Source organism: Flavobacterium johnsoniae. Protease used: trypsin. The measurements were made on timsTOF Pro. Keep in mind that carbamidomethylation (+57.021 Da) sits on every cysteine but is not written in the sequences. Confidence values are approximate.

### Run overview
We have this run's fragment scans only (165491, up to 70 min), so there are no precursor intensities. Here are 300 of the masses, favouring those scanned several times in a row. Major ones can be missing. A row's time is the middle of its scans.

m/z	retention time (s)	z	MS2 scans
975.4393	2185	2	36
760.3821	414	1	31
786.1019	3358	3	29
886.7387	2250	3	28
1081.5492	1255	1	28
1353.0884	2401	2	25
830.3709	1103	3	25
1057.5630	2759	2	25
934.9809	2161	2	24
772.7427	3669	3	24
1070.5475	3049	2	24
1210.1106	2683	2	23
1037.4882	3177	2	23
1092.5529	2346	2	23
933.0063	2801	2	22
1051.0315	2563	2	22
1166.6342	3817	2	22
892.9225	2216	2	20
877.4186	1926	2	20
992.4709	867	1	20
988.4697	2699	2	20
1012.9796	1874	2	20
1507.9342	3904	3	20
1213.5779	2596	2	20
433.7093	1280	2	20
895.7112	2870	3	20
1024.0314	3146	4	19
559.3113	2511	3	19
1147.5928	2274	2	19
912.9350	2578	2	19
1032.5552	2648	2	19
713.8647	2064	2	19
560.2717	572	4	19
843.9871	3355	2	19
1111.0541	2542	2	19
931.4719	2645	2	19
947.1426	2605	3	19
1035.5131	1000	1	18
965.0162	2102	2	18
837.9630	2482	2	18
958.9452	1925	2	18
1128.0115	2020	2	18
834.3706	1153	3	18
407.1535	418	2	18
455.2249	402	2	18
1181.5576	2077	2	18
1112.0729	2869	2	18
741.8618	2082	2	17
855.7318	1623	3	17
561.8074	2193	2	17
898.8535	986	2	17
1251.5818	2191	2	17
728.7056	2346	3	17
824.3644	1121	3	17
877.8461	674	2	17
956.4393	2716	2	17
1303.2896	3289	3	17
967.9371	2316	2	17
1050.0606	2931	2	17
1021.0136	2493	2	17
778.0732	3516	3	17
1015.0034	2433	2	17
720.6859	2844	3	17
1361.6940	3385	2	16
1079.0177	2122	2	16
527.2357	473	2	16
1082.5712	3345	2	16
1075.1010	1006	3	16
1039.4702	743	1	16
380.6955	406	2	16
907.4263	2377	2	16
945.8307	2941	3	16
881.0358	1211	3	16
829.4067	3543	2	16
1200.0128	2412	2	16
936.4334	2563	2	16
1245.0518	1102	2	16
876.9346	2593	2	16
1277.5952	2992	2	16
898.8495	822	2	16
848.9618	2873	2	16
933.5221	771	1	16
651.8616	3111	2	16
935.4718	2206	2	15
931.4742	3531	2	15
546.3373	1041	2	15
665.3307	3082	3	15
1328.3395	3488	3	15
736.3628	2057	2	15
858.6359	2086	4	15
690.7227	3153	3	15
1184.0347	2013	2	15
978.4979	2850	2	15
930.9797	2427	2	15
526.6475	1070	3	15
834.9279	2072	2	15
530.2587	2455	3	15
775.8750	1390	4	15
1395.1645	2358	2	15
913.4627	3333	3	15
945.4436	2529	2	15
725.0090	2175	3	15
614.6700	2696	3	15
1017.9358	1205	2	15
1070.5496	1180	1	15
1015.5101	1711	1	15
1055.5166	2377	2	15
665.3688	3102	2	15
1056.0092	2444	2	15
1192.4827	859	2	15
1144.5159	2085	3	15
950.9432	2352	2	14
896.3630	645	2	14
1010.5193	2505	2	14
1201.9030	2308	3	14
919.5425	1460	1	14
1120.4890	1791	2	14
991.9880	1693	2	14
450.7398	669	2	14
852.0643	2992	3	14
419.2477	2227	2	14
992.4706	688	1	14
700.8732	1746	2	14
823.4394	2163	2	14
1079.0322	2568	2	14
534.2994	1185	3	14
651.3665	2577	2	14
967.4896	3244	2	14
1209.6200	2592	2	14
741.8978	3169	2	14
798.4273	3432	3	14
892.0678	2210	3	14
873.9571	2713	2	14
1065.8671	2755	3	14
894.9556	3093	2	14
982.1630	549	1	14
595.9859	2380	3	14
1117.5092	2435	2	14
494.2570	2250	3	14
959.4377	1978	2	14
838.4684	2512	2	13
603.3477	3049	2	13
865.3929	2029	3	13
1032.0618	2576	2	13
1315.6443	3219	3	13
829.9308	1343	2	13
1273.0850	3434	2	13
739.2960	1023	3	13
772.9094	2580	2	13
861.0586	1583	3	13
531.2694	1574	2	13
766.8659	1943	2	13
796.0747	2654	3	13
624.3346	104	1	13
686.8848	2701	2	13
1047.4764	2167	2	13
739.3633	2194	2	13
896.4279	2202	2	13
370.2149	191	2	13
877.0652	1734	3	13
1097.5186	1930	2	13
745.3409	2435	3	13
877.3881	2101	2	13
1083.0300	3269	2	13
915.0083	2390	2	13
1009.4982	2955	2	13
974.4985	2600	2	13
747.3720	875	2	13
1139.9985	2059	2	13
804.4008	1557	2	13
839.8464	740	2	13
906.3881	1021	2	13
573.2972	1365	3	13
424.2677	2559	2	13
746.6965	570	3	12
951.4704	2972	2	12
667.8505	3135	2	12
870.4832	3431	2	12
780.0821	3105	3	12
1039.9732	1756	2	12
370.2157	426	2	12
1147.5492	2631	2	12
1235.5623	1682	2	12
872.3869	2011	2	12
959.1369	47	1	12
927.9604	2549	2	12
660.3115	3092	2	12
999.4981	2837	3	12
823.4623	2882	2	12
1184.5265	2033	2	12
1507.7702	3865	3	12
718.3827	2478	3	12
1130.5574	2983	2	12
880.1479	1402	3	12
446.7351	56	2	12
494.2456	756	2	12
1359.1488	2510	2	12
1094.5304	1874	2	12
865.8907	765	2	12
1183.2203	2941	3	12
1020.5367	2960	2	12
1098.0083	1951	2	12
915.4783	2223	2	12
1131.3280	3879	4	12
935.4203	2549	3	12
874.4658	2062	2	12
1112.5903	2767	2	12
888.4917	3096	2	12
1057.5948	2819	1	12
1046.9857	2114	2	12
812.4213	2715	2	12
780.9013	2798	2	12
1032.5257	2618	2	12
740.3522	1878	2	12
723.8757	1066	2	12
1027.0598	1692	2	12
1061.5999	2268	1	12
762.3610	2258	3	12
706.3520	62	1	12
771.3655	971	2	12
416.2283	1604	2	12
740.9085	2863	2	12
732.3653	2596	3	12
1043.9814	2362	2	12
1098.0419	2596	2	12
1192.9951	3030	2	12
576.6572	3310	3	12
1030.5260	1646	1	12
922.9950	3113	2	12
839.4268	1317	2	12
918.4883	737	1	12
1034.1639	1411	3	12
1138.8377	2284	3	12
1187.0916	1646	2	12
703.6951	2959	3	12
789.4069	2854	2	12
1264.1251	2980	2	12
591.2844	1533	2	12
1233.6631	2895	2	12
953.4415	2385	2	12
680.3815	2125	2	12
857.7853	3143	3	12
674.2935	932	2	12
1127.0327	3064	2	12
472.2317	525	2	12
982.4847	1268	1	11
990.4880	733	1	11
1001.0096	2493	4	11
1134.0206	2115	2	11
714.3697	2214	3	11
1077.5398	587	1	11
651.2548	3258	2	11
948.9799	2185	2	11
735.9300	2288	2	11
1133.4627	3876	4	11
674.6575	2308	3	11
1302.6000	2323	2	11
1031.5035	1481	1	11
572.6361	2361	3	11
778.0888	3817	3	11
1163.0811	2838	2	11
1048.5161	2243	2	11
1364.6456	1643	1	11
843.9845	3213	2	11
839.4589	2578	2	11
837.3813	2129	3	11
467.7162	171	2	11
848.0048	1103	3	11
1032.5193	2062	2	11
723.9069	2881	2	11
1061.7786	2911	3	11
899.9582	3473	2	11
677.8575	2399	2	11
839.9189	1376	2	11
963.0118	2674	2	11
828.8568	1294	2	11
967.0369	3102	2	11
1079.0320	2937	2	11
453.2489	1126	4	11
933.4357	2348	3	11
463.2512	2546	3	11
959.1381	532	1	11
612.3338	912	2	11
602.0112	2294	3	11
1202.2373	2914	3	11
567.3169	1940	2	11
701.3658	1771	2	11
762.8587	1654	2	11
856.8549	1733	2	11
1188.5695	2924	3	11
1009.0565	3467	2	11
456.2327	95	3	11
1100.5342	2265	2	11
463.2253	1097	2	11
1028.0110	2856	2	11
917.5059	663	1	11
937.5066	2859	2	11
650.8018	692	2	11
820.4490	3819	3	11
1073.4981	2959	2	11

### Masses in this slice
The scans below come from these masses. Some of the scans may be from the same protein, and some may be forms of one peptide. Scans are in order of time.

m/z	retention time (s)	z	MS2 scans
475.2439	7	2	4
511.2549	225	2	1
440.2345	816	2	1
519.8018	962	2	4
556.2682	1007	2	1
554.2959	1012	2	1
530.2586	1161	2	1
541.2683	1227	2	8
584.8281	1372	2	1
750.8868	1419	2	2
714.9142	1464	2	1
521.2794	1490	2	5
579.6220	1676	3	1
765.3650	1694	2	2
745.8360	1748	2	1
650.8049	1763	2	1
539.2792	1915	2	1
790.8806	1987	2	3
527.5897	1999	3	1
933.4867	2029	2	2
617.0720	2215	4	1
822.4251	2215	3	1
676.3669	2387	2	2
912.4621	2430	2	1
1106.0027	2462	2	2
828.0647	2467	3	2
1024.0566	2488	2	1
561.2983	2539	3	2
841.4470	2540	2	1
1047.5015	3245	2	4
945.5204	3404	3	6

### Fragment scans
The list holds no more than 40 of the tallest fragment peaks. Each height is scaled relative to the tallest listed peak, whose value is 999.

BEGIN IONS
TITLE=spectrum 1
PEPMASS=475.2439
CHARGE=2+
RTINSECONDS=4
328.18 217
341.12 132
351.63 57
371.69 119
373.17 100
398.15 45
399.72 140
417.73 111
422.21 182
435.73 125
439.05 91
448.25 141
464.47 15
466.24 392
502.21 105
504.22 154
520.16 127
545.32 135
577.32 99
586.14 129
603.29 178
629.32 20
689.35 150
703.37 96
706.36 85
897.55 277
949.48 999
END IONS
What each peak is:
577.32,y5
706.36,y6 +E
417.73,y7^2+ +K
373.17,b3 +DKE
502.21,b4 +E
466.24,parent-H2O^2+
949.48,parent
Peptide matches:
1) DKEETISK	98%
From: Fjo12 (fjo12, Q9RB40)

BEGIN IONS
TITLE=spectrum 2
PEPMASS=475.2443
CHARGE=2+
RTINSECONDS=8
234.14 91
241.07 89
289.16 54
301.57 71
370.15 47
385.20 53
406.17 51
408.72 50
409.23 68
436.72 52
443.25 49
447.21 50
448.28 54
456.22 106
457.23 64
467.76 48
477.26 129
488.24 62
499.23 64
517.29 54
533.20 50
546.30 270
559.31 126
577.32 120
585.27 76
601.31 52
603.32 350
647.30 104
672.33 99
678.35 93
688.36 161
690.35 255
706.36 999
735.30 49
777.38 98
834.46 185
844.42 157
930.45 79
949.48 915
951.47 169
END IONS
What each peak is:
234.14,y2 +SK
448.28,y4 +TI
577.32,y5 +E
289.16,y5^2+
706.36,y6 +E
834.46,y7 +K
559.31,y5-H2O
688.36,y6-H2O
408.72,y7-H2O^2+
949.48,parent
488.24,internal-KEET
Peptide matches:
1) DKEETISK	99%
From: Fjo12 (fjo12, Q9RB40)

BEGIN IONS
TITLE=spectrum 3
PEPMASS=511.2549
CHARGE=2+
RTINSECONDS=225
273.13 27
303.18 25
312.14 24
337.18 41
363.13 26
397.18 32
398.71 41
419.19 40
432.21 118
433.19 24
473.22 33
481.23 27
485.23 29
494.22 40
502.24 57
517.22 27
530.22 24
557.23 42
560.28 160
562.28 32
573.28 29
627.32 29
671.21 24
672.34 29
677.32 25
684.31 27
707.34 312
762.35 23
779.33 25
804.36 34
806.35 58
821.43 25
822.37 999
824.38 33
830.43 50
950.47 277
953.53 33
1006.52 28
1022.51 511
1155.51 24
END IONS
What each peak is:
303.18,y2 +QR
432.21,y3 +E
707.34,y5 +FQ
822.37,y6 +D
950.47,y7 +K
804.36,y6-H2O
Peptide matches:
1) AKDFQEQR	99%
From: SusC-like TonB-dependent receptor (Fjoh_2008, A5FIC5)

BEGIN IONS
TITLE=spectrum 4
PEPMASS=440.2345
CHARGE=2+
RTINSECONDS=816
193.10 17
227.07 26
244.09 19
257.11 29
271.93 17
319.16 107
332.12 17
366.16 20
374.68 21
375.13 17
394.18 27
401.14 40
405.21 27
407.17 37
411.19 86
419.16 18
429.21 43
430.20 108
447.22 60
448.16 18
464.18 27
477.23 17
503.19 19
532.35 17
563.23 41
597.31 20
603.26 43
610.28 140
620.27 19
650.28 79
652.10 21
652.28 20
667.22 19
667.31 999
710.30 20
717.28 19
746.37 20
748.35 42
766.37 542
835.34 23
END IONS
What each peak is:
319.16,y3 +DGK
447.22,y4 +Q
610.28,y5 +Y
667.31,y6 +G
766.37,y7 +V
429.21,y4-H2O
430.20,y4-NH3
650.28,y6-NH3
464.18,internal-GYQD
Peptide matches:
1) IVGYQDGK	99%
From: SusC-like TonB-dependent receptor (Fjoh_2008, A5FIC5)

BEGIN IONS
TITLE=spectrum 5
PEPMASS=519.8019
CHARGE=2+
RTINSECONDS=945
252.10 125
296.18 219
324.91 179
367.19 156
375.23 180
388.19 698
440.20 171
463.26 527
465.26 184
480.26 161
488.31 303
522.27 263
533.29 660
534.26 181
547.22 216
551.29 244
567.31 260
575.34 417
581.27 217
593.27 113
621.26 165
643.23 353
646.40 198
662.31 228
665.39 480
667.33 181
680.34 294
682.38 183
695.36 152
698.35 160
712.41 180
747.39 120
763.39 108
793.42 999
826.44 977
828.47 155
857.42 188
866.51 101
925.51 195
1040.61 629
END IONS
What each peak is:
375.23,y3 +EVK
488.31,y4 +I
575.34,y5 +S
712.41,y6 +H
826.44,y7 +N
925.51,y8 +V
463.26,y8^2+
551.29,b5
793.42,b7 +IE
695.36,y6-NH3
533.29,b5-H2O
534.26,b5-NH3
Peptide matches:
1) LVNHSIEVK	99%
From: Fjo12 (fjo12, Q9RB40)

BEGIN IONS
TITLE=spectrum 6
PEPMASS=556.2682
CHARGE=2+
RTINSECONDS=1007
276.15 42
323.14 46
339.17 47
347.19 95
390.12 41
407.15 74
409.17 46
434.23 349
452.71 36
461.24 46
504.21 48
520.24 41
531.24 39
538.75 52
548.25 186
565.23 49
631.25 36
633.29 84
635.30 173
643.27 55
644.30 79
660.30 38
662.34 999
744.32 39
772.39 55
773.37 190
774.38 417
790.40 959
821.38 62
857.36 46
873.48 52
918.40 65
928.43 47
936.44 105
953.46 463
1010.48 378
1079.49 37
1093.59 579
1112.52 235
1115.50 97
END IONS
What each peak is:
276.15,y2 +EK
347.19,y3 +A
434.23,y4 +S
662.34,y6 +DI
790.40,y7 +Q
953.46,y8 +Y
1010.48,y9 +G
565.23,b5
772.39,y7-H2O
773.37,y7-NH3
936.44,y8-NH3
660.30,b6-H2O
407.15,internal-YQD
520.24,internal-YQDI
Peptide matches:
1) TGYQDISAEK	99%
From: SusC-like TonB-dependent receptor (Fjoh_2008, A5FIC5)

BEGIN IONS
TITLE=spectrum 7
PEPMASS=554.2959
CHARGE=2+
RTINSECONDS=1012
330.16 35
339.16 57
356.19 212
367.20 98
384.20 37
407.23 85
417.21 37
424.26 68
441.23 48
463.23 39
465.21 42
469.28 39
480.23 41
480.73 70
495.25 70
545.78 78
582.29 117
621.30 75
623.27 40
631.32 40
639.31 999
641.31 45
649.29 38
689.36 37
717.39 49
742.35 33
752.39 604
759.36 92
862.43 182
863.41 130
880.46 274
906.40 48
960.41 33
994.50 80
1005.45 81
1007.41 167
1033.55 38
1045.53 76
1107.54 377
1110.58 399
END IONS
What each peak is:
367.20,y3 +GYK
495.25,y4 +Q
582.29,y5 +S
639.31,y6 +G
752.39,y7 +L
880.46,y8 +Q
994.50,y9 +N
356.19,b3 +LNQ
469.28,b4 +L
621.30,y6-H2O
862.43,y8-H2O
339.16,b3-NH3
545.78,parent-NH3^2+
Peptide matches:
1) LNQLGSQGYK	99%
From: SusC-like TonB-dependent receptor (Fjoh_2008, A5FIC5)

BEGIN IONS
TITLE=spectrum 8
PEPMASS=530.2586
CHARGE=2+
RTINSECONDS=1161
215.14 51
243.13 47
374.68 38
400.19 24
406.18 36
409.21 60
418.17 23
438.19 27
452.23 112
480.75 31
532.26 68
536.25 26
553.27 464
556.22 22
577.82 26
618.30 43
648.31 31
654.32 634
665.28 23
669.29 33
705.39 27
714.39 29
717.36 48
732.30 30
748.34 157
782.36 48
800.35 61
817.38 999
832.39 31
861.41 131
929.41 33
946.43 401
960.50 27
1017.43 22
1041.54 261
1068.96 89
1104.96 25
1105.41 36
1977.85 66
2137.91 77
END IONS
What each peak is:
452.23,y3 +NYR
553.27,y4 +T
654.32,y5 +T
817.38,y6 +Y
946.43,y7 +E
243.13,b2 +LE
800.35,y6-NH3
400.19,y6-H2O^2+
215.14,a2
Peptide matches:
1) LEYTTNYR	99%
From: SusC-like TonB-dependent receptor (Fjoh_2008, A5FIC5)

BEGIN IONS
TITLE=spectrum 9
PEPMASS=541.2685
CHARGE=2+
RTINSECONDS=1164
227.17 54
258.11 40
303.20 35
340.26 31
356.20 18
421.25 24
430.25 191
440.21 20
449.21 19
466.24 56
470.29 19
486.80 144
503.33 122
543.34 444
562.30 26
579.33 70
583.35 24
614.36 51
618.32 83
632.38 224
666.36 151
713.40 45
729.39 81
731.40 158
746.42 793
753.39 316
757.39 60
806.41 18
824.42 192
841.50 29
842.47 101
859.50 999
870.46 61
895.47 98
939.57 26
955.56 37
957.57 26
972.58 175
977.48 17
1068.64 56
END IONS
What each peak is:
466.24,y4
579.33,y5 +I
666.36,y6 +S
753.39,y7 +S
824.42,y8 +A
895.47,y9 +A
258.11,b3 +DAA
449.21,y4-NH3
562.30,y5-NH3
806.41,y8-H2O
Peptide matches:
1) DAAASSIYGAR	98%
From: SusC-like TonB-dependent receptor (Fjoh_2008, A5FIC5)

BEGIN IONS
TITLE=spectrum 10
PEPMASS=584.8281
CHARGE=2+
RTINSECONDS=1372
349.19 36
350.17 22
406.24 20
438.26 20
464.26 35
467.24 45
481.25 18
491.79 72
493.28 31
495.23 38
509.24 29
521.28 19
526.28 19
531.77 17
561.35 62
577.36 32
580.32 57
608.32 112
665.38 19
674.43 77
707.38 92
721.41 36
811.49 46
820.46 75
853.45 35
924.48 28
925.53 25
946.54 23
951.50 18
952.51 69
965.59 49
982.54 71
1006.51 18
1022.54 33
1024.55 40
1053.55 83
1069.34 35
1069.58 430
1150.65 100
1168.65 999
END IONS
What each peak is:
349.19,y3 +MAK
561.35,y5 +VL
674.43,y6 +I
811.49,y7 +H
406.24,y7^2+
925.53,y8 +N
982.54,y9 +G
491.79,y9^2+
1069.58,y10 +S
495.23,b5
608.32,b6 +I
707.38,b7 +V
820.46,b8 +L
951.50,b9 +M
1022.54,b10 +A
526.28,y10-H2O^2+
467.24,a5
580.32,a6
1168.65,parent
Peptide matches:
1) VSGNHIVLMAK	99%
From: SusC-like TonB-dependent receptor (Fjoh_2008, A5FIC5)

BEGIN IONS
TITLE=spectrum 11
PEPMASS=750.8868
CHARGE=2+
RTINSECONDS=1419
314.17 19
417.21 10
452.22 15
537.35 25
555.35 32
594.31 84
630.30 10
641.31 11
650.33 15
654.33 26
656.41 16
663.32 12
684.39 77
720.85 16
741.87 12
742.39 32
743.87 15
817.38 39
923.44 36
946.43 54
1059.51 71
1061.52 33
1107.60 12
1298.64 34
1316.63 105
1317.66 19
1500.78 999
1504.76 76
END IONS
Compared with scan 8, this peptide measures about 441.26 Da heavier. Shared peaks include that scan's y3, y5, y6 and y7. Moved by the same mass: that scan's b2 to 684.39 (b6 here).
What each peak is:
452.22,y3 +NYR
654.33,y5 +TT
817.38,y6 +Y
946.43,y7 +E
1059.51,y8 +L
594.31,y9^2+ +K
1316.63,y10 +E
314.17,b3 +AIE
555.35,b5 +KL
684.39,b6 +E
1298.64,y10-H2O
1500.78,parent
Peptide matches:
1) AIEKLEYTTNYR	99%
From: SusC-like TonB-dependent receptor (Fjoh_2008, A5FIC5)

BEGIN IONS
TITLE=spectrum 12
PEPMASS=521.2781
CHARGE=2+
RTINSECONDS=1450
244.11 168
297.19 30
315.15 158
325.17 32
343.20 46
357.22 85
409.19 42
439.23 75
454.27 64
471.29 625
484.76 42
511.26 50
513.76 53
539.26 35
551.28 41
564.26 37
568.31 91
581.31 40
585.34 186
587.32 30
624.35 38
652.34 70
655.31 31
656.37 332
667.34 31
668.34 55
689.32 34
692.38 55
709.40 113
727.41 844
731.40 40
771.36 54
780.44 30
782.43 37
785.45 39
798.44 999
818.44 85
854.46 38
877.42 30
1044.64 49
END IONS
What each peak is:
471.29,y4
585.34,y5 +N
656.37,y6 +A
727.41,y7 +A
798.44,y8 +A
244.11,b2 +GW
315.15,b3 +A
357.22,y3-NH3
454.27,y4-NH3
568.31,y5-NH3
877.42,b9-H2O
439.23,internal-NPNL
Peptide matches:
1) GWAAANPNLK	99%
From: SusC-like TonB-dependent receptor (Fjoh_2008, A5FIC5)

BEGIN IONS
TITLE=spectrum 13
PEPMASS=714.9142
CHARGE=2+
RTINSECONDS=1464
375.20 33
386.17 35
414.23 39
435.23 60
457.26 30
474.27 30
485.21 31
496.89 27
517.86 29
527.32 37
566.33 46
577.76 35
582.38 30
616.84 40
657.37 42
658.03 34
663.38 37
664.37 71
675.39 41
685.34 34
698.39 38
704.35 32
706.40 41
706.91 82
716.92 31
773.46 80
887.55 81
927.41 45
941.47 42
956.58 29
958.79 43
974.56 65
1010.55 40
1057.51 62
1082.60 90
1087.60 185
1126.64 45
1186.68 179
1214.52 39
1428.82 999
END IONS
What each peak is:
375.20,y3 +NNK
474.27,y4 +V
773.46,y7 +VTV
1087.60,y10 +NSL
1186.68,y11 +V
706.40,parent-NH3^2+
1428.82,parent
Peptide matches:
1) NKVNSLVTVVNNK	90%
From: SusC-like TonB-dependent receptor (Fjoh_2008, A5FIC5)

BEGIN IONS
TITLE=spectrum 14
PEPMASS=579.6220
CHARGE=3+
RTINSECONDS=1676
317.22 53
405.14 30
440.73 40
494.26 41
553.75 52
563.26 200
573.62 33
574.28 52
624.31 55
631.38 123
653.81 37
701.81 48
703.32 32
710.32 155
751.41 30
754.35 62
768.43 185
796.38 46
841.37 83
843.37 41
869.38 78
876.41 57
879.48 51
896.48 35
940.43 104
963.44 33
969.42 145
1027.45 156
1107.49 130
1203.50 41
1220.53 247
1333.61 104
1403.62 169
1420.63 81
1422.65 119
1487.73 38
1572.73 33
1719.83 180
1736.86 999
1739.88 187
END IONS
What each peak is:
317.22,y3 +LGK
631.38,y6 +NIS
768.43,y7 +H
563.26,b4
710.32,b5 +F
841.37,b6 +M
969.42,b7 +Q
553.75,b8^2+ +H
1220.53,b9 +N
1333.61,b10 +I
1420.63,b11 +S
751.41,y7-NH3
879.48,y8-NH3
1203.50,b9-NH3
1403.62,b11-NH3
701.81,b11-H2O^2+
1572.73,b13-H2O
573.62,parent-H2O^3+
1736.86,parent
Peptide matches:
1) RDQYFMQHNISLGK	50%
2) RDQYFMQHNLSLGK	50%
I/L variants: identical fragment masses.
From: SusC-like TonB-dependent receptor (Fjoh_2008, A5FIC5)
Probably mixed in: MSADMESIM[Oxidation]K, 2+, precursor 579.75. Ions: b4 405.14, y4 494.26, y6 754.35, y7 869.38

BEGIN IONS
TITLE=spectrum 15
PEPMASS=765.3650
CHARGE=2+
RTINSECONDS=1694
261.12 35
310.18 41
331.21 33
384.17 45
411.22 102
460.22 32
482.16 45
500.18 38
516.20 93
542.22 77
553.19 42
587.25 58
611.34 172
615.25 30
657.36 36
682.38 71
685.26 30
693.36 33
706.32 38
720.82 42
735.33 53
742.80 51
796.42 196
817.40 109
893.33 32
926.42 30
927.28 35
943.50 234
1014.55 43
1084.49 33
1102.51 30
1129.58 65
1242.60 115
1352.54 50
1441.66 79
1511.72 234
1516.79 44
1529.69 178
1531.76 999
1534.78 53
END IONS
What each peak is:
310.18,y2 +YK
411.22,y3 +T
611.34,y5 +SI
682.38,y6 +A
796.42,y7 +N
943.50,y8 +F
1242.60,y11 +NNA
516.20,b5
587.25,b6 +A
1441.66,y13-NH3
Peptide matches:
1) ASENNAFNASITYK	99%
From: SusC-like TonB-dependent receptor (Fjoh_2008, A5FIC5)

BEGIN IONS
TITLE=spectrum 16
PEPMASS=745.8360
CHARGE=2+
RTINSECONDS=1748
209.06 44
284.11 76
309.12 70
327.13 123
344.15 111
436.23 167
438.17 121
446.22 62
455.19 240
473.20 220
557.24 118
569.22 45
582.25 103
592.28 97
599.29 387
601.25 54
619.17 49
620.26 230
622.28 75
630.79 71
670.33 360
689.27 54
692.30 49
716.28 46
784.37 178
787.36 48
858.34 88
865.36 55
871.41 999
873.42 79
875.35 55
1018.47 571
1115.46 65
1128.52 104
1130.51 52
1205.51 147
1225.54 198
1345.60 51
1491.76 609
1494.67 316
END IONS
What each peak is:
436.23,y3 +NFR
599.29,y4 +Y
670.33,y5 +A
784.37,y6 +N
871.41,y7 +S
1018.47,y8 +F
630.79,y10^2+ +NQ
473.20,b4
620.26,b5 +F
1128.52,y9-H2O
622.28,y10-NH3^2+
327.13,b3-H2O
455.19,b4-H2O
875.35,b8-NH3
592.28,a5
Peptide matches:
1) ETNQFSNAYNFR	99%
From: SusC-like TonB-dependent receptor (Fjoh_2008, A5FIC5)

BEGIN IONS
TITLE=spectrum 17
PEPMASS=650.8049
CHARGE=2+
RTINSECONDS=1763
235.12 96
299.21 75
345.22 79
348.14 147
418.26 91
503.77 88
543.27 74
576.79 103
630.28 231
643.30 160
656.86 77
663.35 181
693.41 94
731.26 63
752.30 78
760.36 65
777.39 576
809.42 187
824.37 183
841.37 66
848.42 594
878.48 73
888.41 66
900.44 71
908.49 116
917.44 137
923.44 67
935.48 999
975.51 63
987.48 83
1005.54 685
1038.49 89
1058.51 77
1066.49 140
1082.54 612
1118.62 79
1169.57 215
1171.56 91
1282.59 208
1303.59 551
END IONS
What each peak is:
418.26,y4
663.35,y6 +NM
777.39,y7 +N
848.42,y8 +A
1082.54,y10 +FS
1169.57,y11 +S
752.30,b7
760.36,y7-NH3
917.44,y9-H2O
348.14,b3-H2O
Peptide matches:
1) MSFSANNMTVAK	99%
From: SusC-like TonB-dependent receptor (Fjoh_2008, A5FIC5)

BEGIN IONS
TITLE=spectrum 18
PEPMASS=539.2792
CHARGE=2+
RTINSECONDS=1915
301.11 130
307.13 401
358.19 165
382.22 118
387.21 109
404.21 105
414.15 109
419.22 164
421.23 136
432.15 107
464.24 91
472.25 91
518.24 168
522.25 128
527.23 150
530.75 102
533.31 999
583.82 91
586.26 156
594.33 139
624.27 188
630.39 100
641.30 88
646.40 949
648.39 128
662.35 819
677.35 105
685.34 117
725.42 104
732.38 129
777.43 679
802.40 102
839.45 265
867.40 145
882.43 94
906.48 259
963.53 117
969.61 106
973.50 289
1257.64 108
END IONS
What each peak is:
533.31,y4
646.40,y5 +I
777.43,y6 +M
906.48,y7 +E
301.11,b3 +NGE
432.15,b4 +M
527.23,b5-H2O
641.30,b6-NH3
Peptide matches:
1) NGEMILICK	98%
From: Fjo12 (fjo12, Q9RB40)

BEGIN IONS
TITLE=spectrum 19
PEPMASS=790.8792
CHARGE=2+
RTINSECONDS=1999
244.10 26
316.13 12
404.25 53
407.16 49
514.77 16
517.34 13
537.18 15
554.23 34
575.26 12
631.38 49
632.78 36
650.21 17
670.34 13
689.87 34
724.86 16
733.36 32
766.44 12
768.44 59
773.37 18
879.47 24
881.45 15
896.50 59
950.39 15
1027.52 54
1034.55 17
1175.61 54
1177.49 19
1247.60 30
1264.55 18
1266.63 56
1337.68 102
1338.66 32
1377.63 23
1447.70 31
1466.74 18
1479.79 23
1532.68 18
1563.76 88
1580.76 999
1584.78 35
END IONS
What each peak is:
404.25,y4
517.34,y5 +I
631.38,y6 +N
768.44,y7 +H
896.50,y8 +Q
1027.52,y9 +M
1337.68,y11 +YF
733.36,y12^2+ +Q
244.10,b2 +DQ
407.16,b3 +Y
554.23,b4 +F
950.39,b7 +MQH
1177.49,b9 +NI
1264.55,b10 +S
632.78,b10^2+
1377.63,b11 +L
879.47,y8-NH3
1447.70,y12-H2O
724.86,y12-NH3^2+
1580.76,parent
Peptide matches:
1) DQYFMQHNISLGK	50%
2) DQYFMQHNLSLGK	50%
I/L variants: identical fragment masses.
From: SusC-like TonB-dependent receptor (Fjoh_2008, A5FIC5)

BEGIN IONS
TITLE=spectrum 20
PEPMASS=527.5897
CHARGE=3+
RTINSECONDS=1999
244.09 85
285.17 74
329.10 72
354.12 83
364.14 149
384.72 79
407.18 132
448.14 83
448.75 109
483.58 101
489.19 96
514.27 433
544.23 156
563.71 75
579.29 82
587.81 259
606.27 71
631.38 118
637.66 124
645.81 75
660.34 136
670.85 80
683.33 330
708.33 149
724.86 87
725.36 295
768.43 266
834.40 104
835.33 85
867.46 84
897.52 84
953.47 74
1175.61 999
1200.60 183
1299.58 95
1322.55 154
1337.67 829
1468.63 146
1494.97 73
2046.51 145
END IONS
What each peak is:
631.38,y6
768.43,y7 +H
384.72,y7^2+
448.75,y8^2+ +Q
514.27,y9^2+ +M
587.81,y10^2+ +F
1337.67,y11 +Y
244.09,b2 +DQ
579.29,y10-NH3^2+
660.34,y11-H2O^2+
724.86,y12-NH3^2+
544.23,internal-FMQH
Peptide matches:
1) DQYFMQHNISLGK	50%
2) DQYFMQHNLSLGK	50%
I/L variants: identical fragment masses.
From: SusC-like TonB-dependent receptor (Fjoh_2008, A5FIC5)

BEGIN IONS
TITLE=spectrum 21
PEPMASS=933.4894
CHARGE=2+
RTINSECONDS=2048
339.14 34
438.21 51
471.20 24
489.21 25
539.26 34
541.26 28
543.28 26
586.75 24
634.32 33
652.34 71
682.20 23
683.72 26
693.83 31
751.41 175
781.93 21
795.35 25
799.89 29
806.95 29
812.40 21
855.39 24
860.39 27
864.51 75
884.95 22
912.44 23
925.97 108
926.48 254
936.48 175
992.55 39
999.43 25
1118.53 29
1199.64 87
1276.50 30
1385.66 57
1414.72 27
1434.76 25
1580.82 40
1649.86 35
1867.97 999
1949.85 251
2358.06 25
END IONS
What each peak is: none
Peptide matches: no confident match

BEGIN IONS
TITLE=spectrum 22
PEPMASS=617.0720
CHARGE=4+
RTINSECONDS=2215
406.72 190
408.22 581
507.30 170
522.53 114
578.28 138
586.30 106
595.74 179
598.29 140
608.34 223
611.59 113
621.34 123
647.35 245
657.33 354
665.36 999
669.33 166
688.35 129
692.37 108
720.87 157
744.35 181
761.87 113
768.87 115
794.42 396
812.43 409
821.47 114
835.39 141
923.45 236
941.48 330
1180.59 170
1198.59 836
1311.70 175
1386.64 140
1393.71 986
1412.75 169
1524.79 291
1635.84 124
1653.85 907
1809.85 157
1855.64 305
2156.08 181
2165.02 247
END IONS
What each peak is:
408.22,y3 +FNK
507.30,y4 +V
608.34,y5 +T
665.36,y6 +G
812.43,y7 +F
406.72,y7^2+
941.48,y8 +E
669.33,b6
1524.79,b14
1653.85,b15 +E
647.35,y6-H2O
794.42,y7-H2O
923.45,y8-H2O
1393.71,b13-H2O
1635.84,b15-H2O
Peptide matches:
1) VNPDKDLKPESSTLEFGTVFNK	90%
From: PKD domain containing protein (Fjoh_1410, A5FK25)

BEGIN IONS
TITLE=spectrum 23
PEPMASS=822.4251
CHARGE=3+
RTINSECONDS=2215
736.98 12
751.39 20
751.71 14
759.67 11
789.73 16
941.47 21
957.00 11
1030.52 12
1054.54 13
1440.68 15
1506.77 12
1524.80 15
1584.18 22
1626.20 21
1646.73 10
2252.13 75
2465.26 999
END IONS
What each peak is:
941.47,y8
1054.54,y9 +L
2252.13,y20
751.39,y20^3+
1524.80,b14
1440.68,y13-H2O
1506.77,b14-H2O
2465.26,parent
Peptide matches:
1) VNPDKDLKPESSTLEFGTVFNK	60%
From: PKD domain containing protein (Fjoh_1410, A5FK25), if the peptide is right

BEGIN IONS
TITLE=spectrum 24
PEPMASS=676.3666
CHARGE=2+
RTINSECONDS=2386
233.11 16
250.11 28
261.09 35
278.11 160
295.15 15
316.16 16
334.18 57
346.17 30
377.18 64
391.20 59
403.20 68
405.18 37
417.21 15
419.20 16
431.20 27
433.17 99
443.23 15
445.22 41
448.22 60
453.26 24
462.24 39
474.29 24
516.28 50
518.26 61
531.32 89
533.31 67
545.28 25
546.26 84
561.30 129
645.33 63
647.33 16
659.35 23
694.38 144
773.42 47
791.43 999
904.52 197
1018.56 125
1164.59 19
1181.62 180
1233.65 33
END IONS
What each peak is:
474.29,y4
531.32,y5 +G
694.38,y6 +Y
791.43,y7 +P
904.52,y8 +L
1018.56,y9 +N
1181.62,y10 +Y
334.18,b3 +AVY
448.22,b4 +N
561.30,b5 +L
773.42,y7-H2O
1164.59,y10-NH3
316.16,b3-H2O
431.20,b4-NH3
533.31,a5
278.11,internal-YN
391.20,internal-YNL
433.17,internal-PYGD
546.26,internal-PYGDI
645.33,internal-PYGDIV
Peptide matches:
1) AVYNLPYGDIVK	99%
From: SusC-like TonB-dependent receptor (Fjoh_2008, A5FIC5)

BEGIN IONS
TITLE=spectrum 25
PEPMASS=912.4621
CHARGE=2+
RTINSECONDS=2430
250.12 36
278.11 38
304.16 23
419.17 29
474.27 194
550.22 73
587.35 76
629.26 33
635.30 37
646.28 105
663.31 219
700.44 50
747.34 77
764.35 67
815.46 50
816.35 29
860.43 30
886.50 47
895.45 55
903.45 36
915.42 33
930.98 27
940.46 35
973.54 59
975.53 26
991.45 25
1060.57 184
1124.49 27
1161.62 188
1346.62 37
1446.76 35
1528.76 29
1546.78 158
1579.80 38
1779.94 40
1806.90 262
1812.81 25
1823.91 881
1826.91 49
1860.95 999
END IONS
What each peak is:
304.16,y2 +ER
474.27,y4 +GL
587.35,y5 +I
700.44,y6 +I
815.46,y7 +D
886.50,y8 +A
973.54,y9 +S
1060.57,y10 +S
1161.62,y11 +T
1546.78,y15
278.11,b2 +NY
550.22,b5 +TGN
663.31,b6 +L
764.35,b7 +T
1124.49,b11
646.28,b6-NH3
747.34,b7-NH3
991.45,b10-H2O
250.12,a2
903.45,parent-H2O^2+
1823.91,parent
Peptide matches:
1) NYTGNLTSSADIIGLER	99%
From: SusC-like TonB-dependent receptor (Fjoh_2008, A5FIC5)

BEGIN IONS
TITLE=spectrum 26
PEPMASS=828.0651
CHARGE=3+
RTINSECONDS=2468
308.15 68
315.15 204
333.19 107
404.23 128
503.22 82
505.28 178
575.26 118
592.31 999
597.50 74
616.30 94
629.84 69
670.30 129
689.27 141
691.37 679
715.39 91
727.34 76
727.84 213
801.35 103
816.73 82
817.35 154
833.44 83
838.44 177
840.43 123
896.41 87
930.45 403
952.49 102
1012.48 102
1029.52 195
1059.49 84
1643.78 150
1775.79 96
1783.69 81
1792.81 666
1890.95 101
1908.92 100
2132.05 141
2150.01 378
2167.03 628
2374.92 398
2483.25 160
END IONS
What each peak is:
333.19,y3 +ASR
404.23,y4 +A
505.28,y5 +T
592.31,y6 +S
691.37,y7 +V
838.44,y8 +F
952.49,y9 +N
670.30,y13^2+
727.34,y14^2+ +N
315.15,b2 +WQ
575.26,b4 +PY
817.35,b6 +NQ
930.45,b7 +L
1029.52,b8 +V
2150.01,b19
1012.48,b8-NH3
Peptide matches:
1) WQPYNQLVNNDGTNFVSTAASR	99%
From: SusC-like TonB-dependent receptor (Fjoh_2008, A5FIC5)

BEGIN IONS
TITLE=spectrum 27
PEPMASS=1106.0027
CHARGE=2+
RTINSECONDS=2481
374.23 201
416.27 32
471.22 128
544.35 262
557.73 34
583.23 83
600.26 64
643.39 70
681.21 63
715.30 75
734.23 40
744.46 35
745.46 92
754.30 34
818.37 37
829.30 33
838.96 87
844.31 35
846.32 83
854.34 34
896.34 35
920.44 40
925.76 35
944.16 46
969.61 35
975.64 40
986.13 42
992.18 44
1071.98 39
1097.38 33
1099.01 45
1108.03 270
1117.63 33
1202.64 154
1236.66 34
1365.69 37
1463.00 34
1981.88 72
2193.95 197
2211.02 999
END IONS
What each peak is:
374.23,y3 +NLK
544.35,y5 +GI
744.46,y7 +TV
1202.64,y11
1365.69,y12 +Y
471.22,b4
600.26,b5 +E
846.32,b7 +DM
583.23,b5-NH3
829.30,b7-NH3
2211.02,parent
Peptide matches:
1) DNQLEDMYSENQTVGINLK	90%
From: SusC-like TonB-dependent receptor (Fjoh_2008, A5FIC5)

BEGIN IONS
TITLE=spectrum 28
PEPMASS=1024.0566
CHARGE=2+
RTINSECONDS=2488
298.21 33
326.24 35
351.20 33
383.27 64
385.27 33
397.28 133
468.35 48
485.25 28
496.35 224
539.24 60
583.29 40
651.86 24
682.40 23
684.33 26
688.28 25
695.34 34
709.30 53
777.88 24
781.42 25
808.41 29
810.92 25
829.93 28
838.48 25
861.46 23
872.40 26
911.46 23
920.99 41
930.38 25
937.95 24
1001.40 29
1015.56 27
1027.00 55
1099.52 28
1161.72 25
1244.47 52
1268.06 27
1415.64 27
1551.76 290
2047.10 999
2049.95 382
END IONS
What each peak is:
872.40,y8
1099.52,y11 +GAV
1551.76,y15
298.21,b3 +LLA
397.28,b4 +V
496.35,b5 +V
1015.56,parent-NH3^2+
2047.10,parent
383.27,internal-LAVV
Peptide matches:
1) LLAVVPLNQGAVTTSGSYEK	90%
From: FAD:protein FMN transferase (Fjoh_4070, A5FCI5)

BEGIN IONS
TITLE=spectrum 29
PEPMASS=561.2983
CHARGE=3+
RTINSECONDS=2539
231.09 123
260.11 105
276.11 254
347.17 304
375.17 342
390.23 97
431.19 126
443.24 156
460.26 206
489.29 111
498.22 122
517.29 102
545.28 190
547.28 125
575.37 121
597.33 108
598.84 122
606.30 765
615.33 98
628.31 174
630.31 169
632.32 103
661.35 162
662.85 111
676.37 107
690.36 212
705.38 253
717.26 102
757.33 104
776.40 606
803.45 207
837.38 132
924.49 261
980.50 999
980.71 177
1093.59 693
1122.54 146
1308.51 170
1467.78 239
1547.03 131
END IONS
What each peak is:
390.23,y3 +DKK
606.30,y5 +TD
705.38,y6 +V
776.40,y7 +A
980.50,y9 +GF
1093.59,y10 +L
375.17,internal-SGMV
Peptide matches:
1) TISGMVLGFAVTDDKK	90%
From: PKD domain containing protein (Fjoh_1410, A5FK25)

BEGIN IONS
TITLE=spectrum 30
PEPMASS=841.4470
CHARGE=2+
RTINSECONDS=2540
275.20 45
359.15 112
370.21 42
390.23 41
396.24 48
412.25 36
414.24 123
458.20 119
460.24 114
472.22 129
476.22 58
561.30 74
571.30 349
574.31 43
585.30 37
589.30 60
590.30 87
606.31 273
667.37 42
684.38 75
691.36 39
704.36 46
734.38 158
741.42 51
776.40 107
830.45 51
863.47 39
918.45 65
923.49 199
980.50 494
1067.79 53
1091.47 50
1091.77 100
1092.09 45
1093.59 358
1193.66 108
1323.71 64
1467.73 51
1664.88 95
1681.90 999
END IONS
Same neutral mass as scan 29, in a different charge state and at about the same time. Shared peaks include scan 29's y3, y5, y9 and y10.
What each peak is:
275.20,y2 +KK
390.23,y3 +D
606.31,y5 +TD
923.49,y8 +FAV
980.50,y9 +G
1093.59,y10 +L
1323.71,y12 +MV
1467.73,y14 +SG
734.38,y14^2+
589.30,b6
472.22,b5-H2O
571.30,b6-H2O
684.38,b7-H2O
1681.90,parent
359.15,internal-DDK
Peptide matches:
1) TISGMVLGFAVTDDKK	99%
From: PKD domain containing protein (Fjoh_1410, A5FK25)

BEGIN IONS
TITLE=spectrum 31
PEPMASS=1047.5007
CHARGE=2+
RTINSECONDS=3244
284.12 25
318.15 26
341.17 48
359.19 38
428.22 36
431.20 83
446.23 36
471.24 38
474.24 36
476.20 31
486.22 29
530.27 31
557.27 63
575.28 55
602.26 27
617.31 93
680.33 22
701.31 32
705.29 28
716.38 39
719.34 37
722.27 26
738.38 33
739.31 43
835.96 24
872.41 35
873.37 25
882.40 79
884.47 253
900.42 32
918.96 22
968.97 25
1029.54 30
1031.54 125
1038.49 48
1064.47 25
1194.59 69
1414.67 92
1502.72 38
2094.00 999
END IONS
What each peak is:
431.20,y3 +FHQ
530.27,y4 +V
617.31,y5 +S
716.38,y6 +V
884.47,y8 +PA
1031.54,y9 +F
1194.59,y10 +Y
1414.67,y12 +GY
359.19,b4
446.23,b5 +S
680.33,b7 +FS
900.42,b9 +GY
428.22,b5-H2O
575.28,b6-H2O
719.34,b8-H2O
882.40,b9-H2O
872.41,a9
1038.49,parent-H2O^2+
2094.00,parent
471.24,internal-SVFH
Peptide matches:
1) TGTVSFSGYYFPAVSVFHQ	99%
From: PKD domain containing protein (Fjoh_1410, A5FK25)

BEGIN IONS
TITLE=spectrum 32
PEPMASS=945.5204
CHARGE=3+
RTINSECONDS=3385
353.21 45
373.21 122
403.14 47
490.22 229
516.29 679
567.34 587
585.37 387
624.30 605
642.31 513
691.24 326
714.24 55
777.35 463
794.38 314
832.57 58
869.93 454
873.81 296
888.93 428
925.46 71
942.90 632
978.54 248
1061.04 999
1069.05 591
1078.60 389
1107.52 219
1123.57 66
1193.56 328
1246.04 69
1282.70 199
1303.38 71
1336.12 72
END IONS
What each peak is: none
Peptide matches: unidentified

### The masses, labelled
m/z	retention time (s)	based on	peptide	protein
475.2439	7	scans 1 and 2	DKEETISK	fjo12
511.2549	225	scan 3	AKDFQEQR	SusC-like TonB-dependent receptor (A5FIC5)
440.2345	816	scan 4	IVGYQDGK	SusC-like TonB-dependent receptor (A5FIC5)
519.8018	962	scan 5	LVNHSIEVK	fjo12
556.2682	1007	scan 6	TGYQDISAEK	SusC-like TonB-dependent receptor (A5FIC5)
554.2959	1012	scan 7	LNQLGSQGYK	SusC-like TonB-dependent receptor (A5FIC5)
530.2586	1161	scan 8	LEYTTNYR	SusC-like TonB-dependent receptor (A5FIC5)
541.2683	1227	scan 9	DAAASSIYGAR	SusC-like TonB-dependent receptor (A5FIC5)
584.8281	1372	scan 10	VSGNHIVLMAK	SusC-like TonB-dependent receptor (A5FIC5)
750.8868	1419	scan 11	AIEKLEYTTNYR	SusC-like TonB-dependent receptor (A5FIC5)
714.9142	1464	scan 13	NKVNSLVTVVNNK	SusC-like TonB-dependent receptor (A5FIC5)
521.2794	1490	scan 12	GWAAANPNLK	SusC-like TonB-dependent receptor (A5FIC5)
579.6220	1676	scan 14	RDQYFMQHNISLGK (I or L uncertain)	SusC-like TonB-dependent receptor (A5FIC5)
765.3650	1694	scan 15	ASENNAFNASITYK	SusC-like TonB-dependent receptor (A5FIC5)
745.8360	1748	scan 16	ETNQFSNAYNFR	SusC-like TonB-dependent receptor (A5FIC5)
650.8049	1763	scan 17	MSFSANNMTVAK	SusC-like TonB-dependent receptor (A5FIC5)
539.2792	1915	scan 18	NGEMILICK	fjo12
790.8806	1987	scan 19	DQYFMQHNISLGK (I or L uncertain)	SusC-like TonB-dependent receptor (A5FIC5)
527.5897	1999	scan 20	DQYFMQHNISLGK (I or L uncertain)	SusC-like TonB-dependent receptor (A5FIC5)
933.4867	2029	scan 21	unlabelled	-
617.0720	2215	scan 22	VNPDKDLKPESSTLEFGTVFNK	PKD domain containing protein (A5FK25)
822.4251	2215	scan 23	VNPDKDLKPESSTLEFGTVFNK (uncertain)	PKD domain containing protein (A5FK25), if the peptide is right
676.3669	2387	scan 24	AVYNLPYGDIVK	SusC-like TonB-dependent receptor (A5FIC5)
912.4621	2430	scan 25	NYTGNLTSSADIIGLER	SusC-like TonB-dependent receptor (A5FIC5)
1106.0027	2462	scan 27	DNQLEDMYSENQTVGINLK	SusC-like TonB-dependent receptor (A5FIC5)
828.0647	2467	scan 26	WQPYNQLVNNDGTNFVSTAASR	SusC-like TonB-dependent receptor (A5FIC5)
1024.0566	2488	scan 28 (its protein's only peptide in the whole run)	LLAVVPLNQGAVTTSGSYEK	FAD:protein FMN transferase (A5FCI5) (rests on one peptide)
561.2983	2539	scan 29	TISGMVLGFAVTDDKK	PKD domain containing protein (A5FK25)
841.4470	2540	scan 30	TISGMVLGFAVTDDKK	PKD domain containing protein (A5FK25)
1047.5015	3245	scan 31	TGTVSFSGYYFPAVSVFHQ	PKD domain containing protein (A5FK25)
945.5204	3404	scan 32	unlabelled	-

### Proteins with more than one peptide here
- Scans 1, 2, 5 and 18: 3 peptides of Fjo12 (fjo12, Q9RB40). These scans cover residues 25-32, 54-62 and 168-176 of its 198 residues.
- Scans 3, 4, 6, 7, 8, 9, 10, 11, 12, 13, 14, 15, 16, 17, 19, 20, 24, 25, 26 and 27: 19 peptides of SusC-like TonB-dependent receptor (Fjoh_2008, A5FIC5). These scans cover residues 47-70, 110-120, 222-231, 241-248, 260-267, 321-331, 364-390, 432-441, 452-498, 541-562 and 641-677 of its 1198 residues.
- Scans 22, 29, 30 and 31: 3 peptides of PKD domain containing protein (Fjoh_1410, A5FK25). These scans cover residues 152-173, 279-294 and 421-439 of its 439 residues. Scan 23 may belong here too.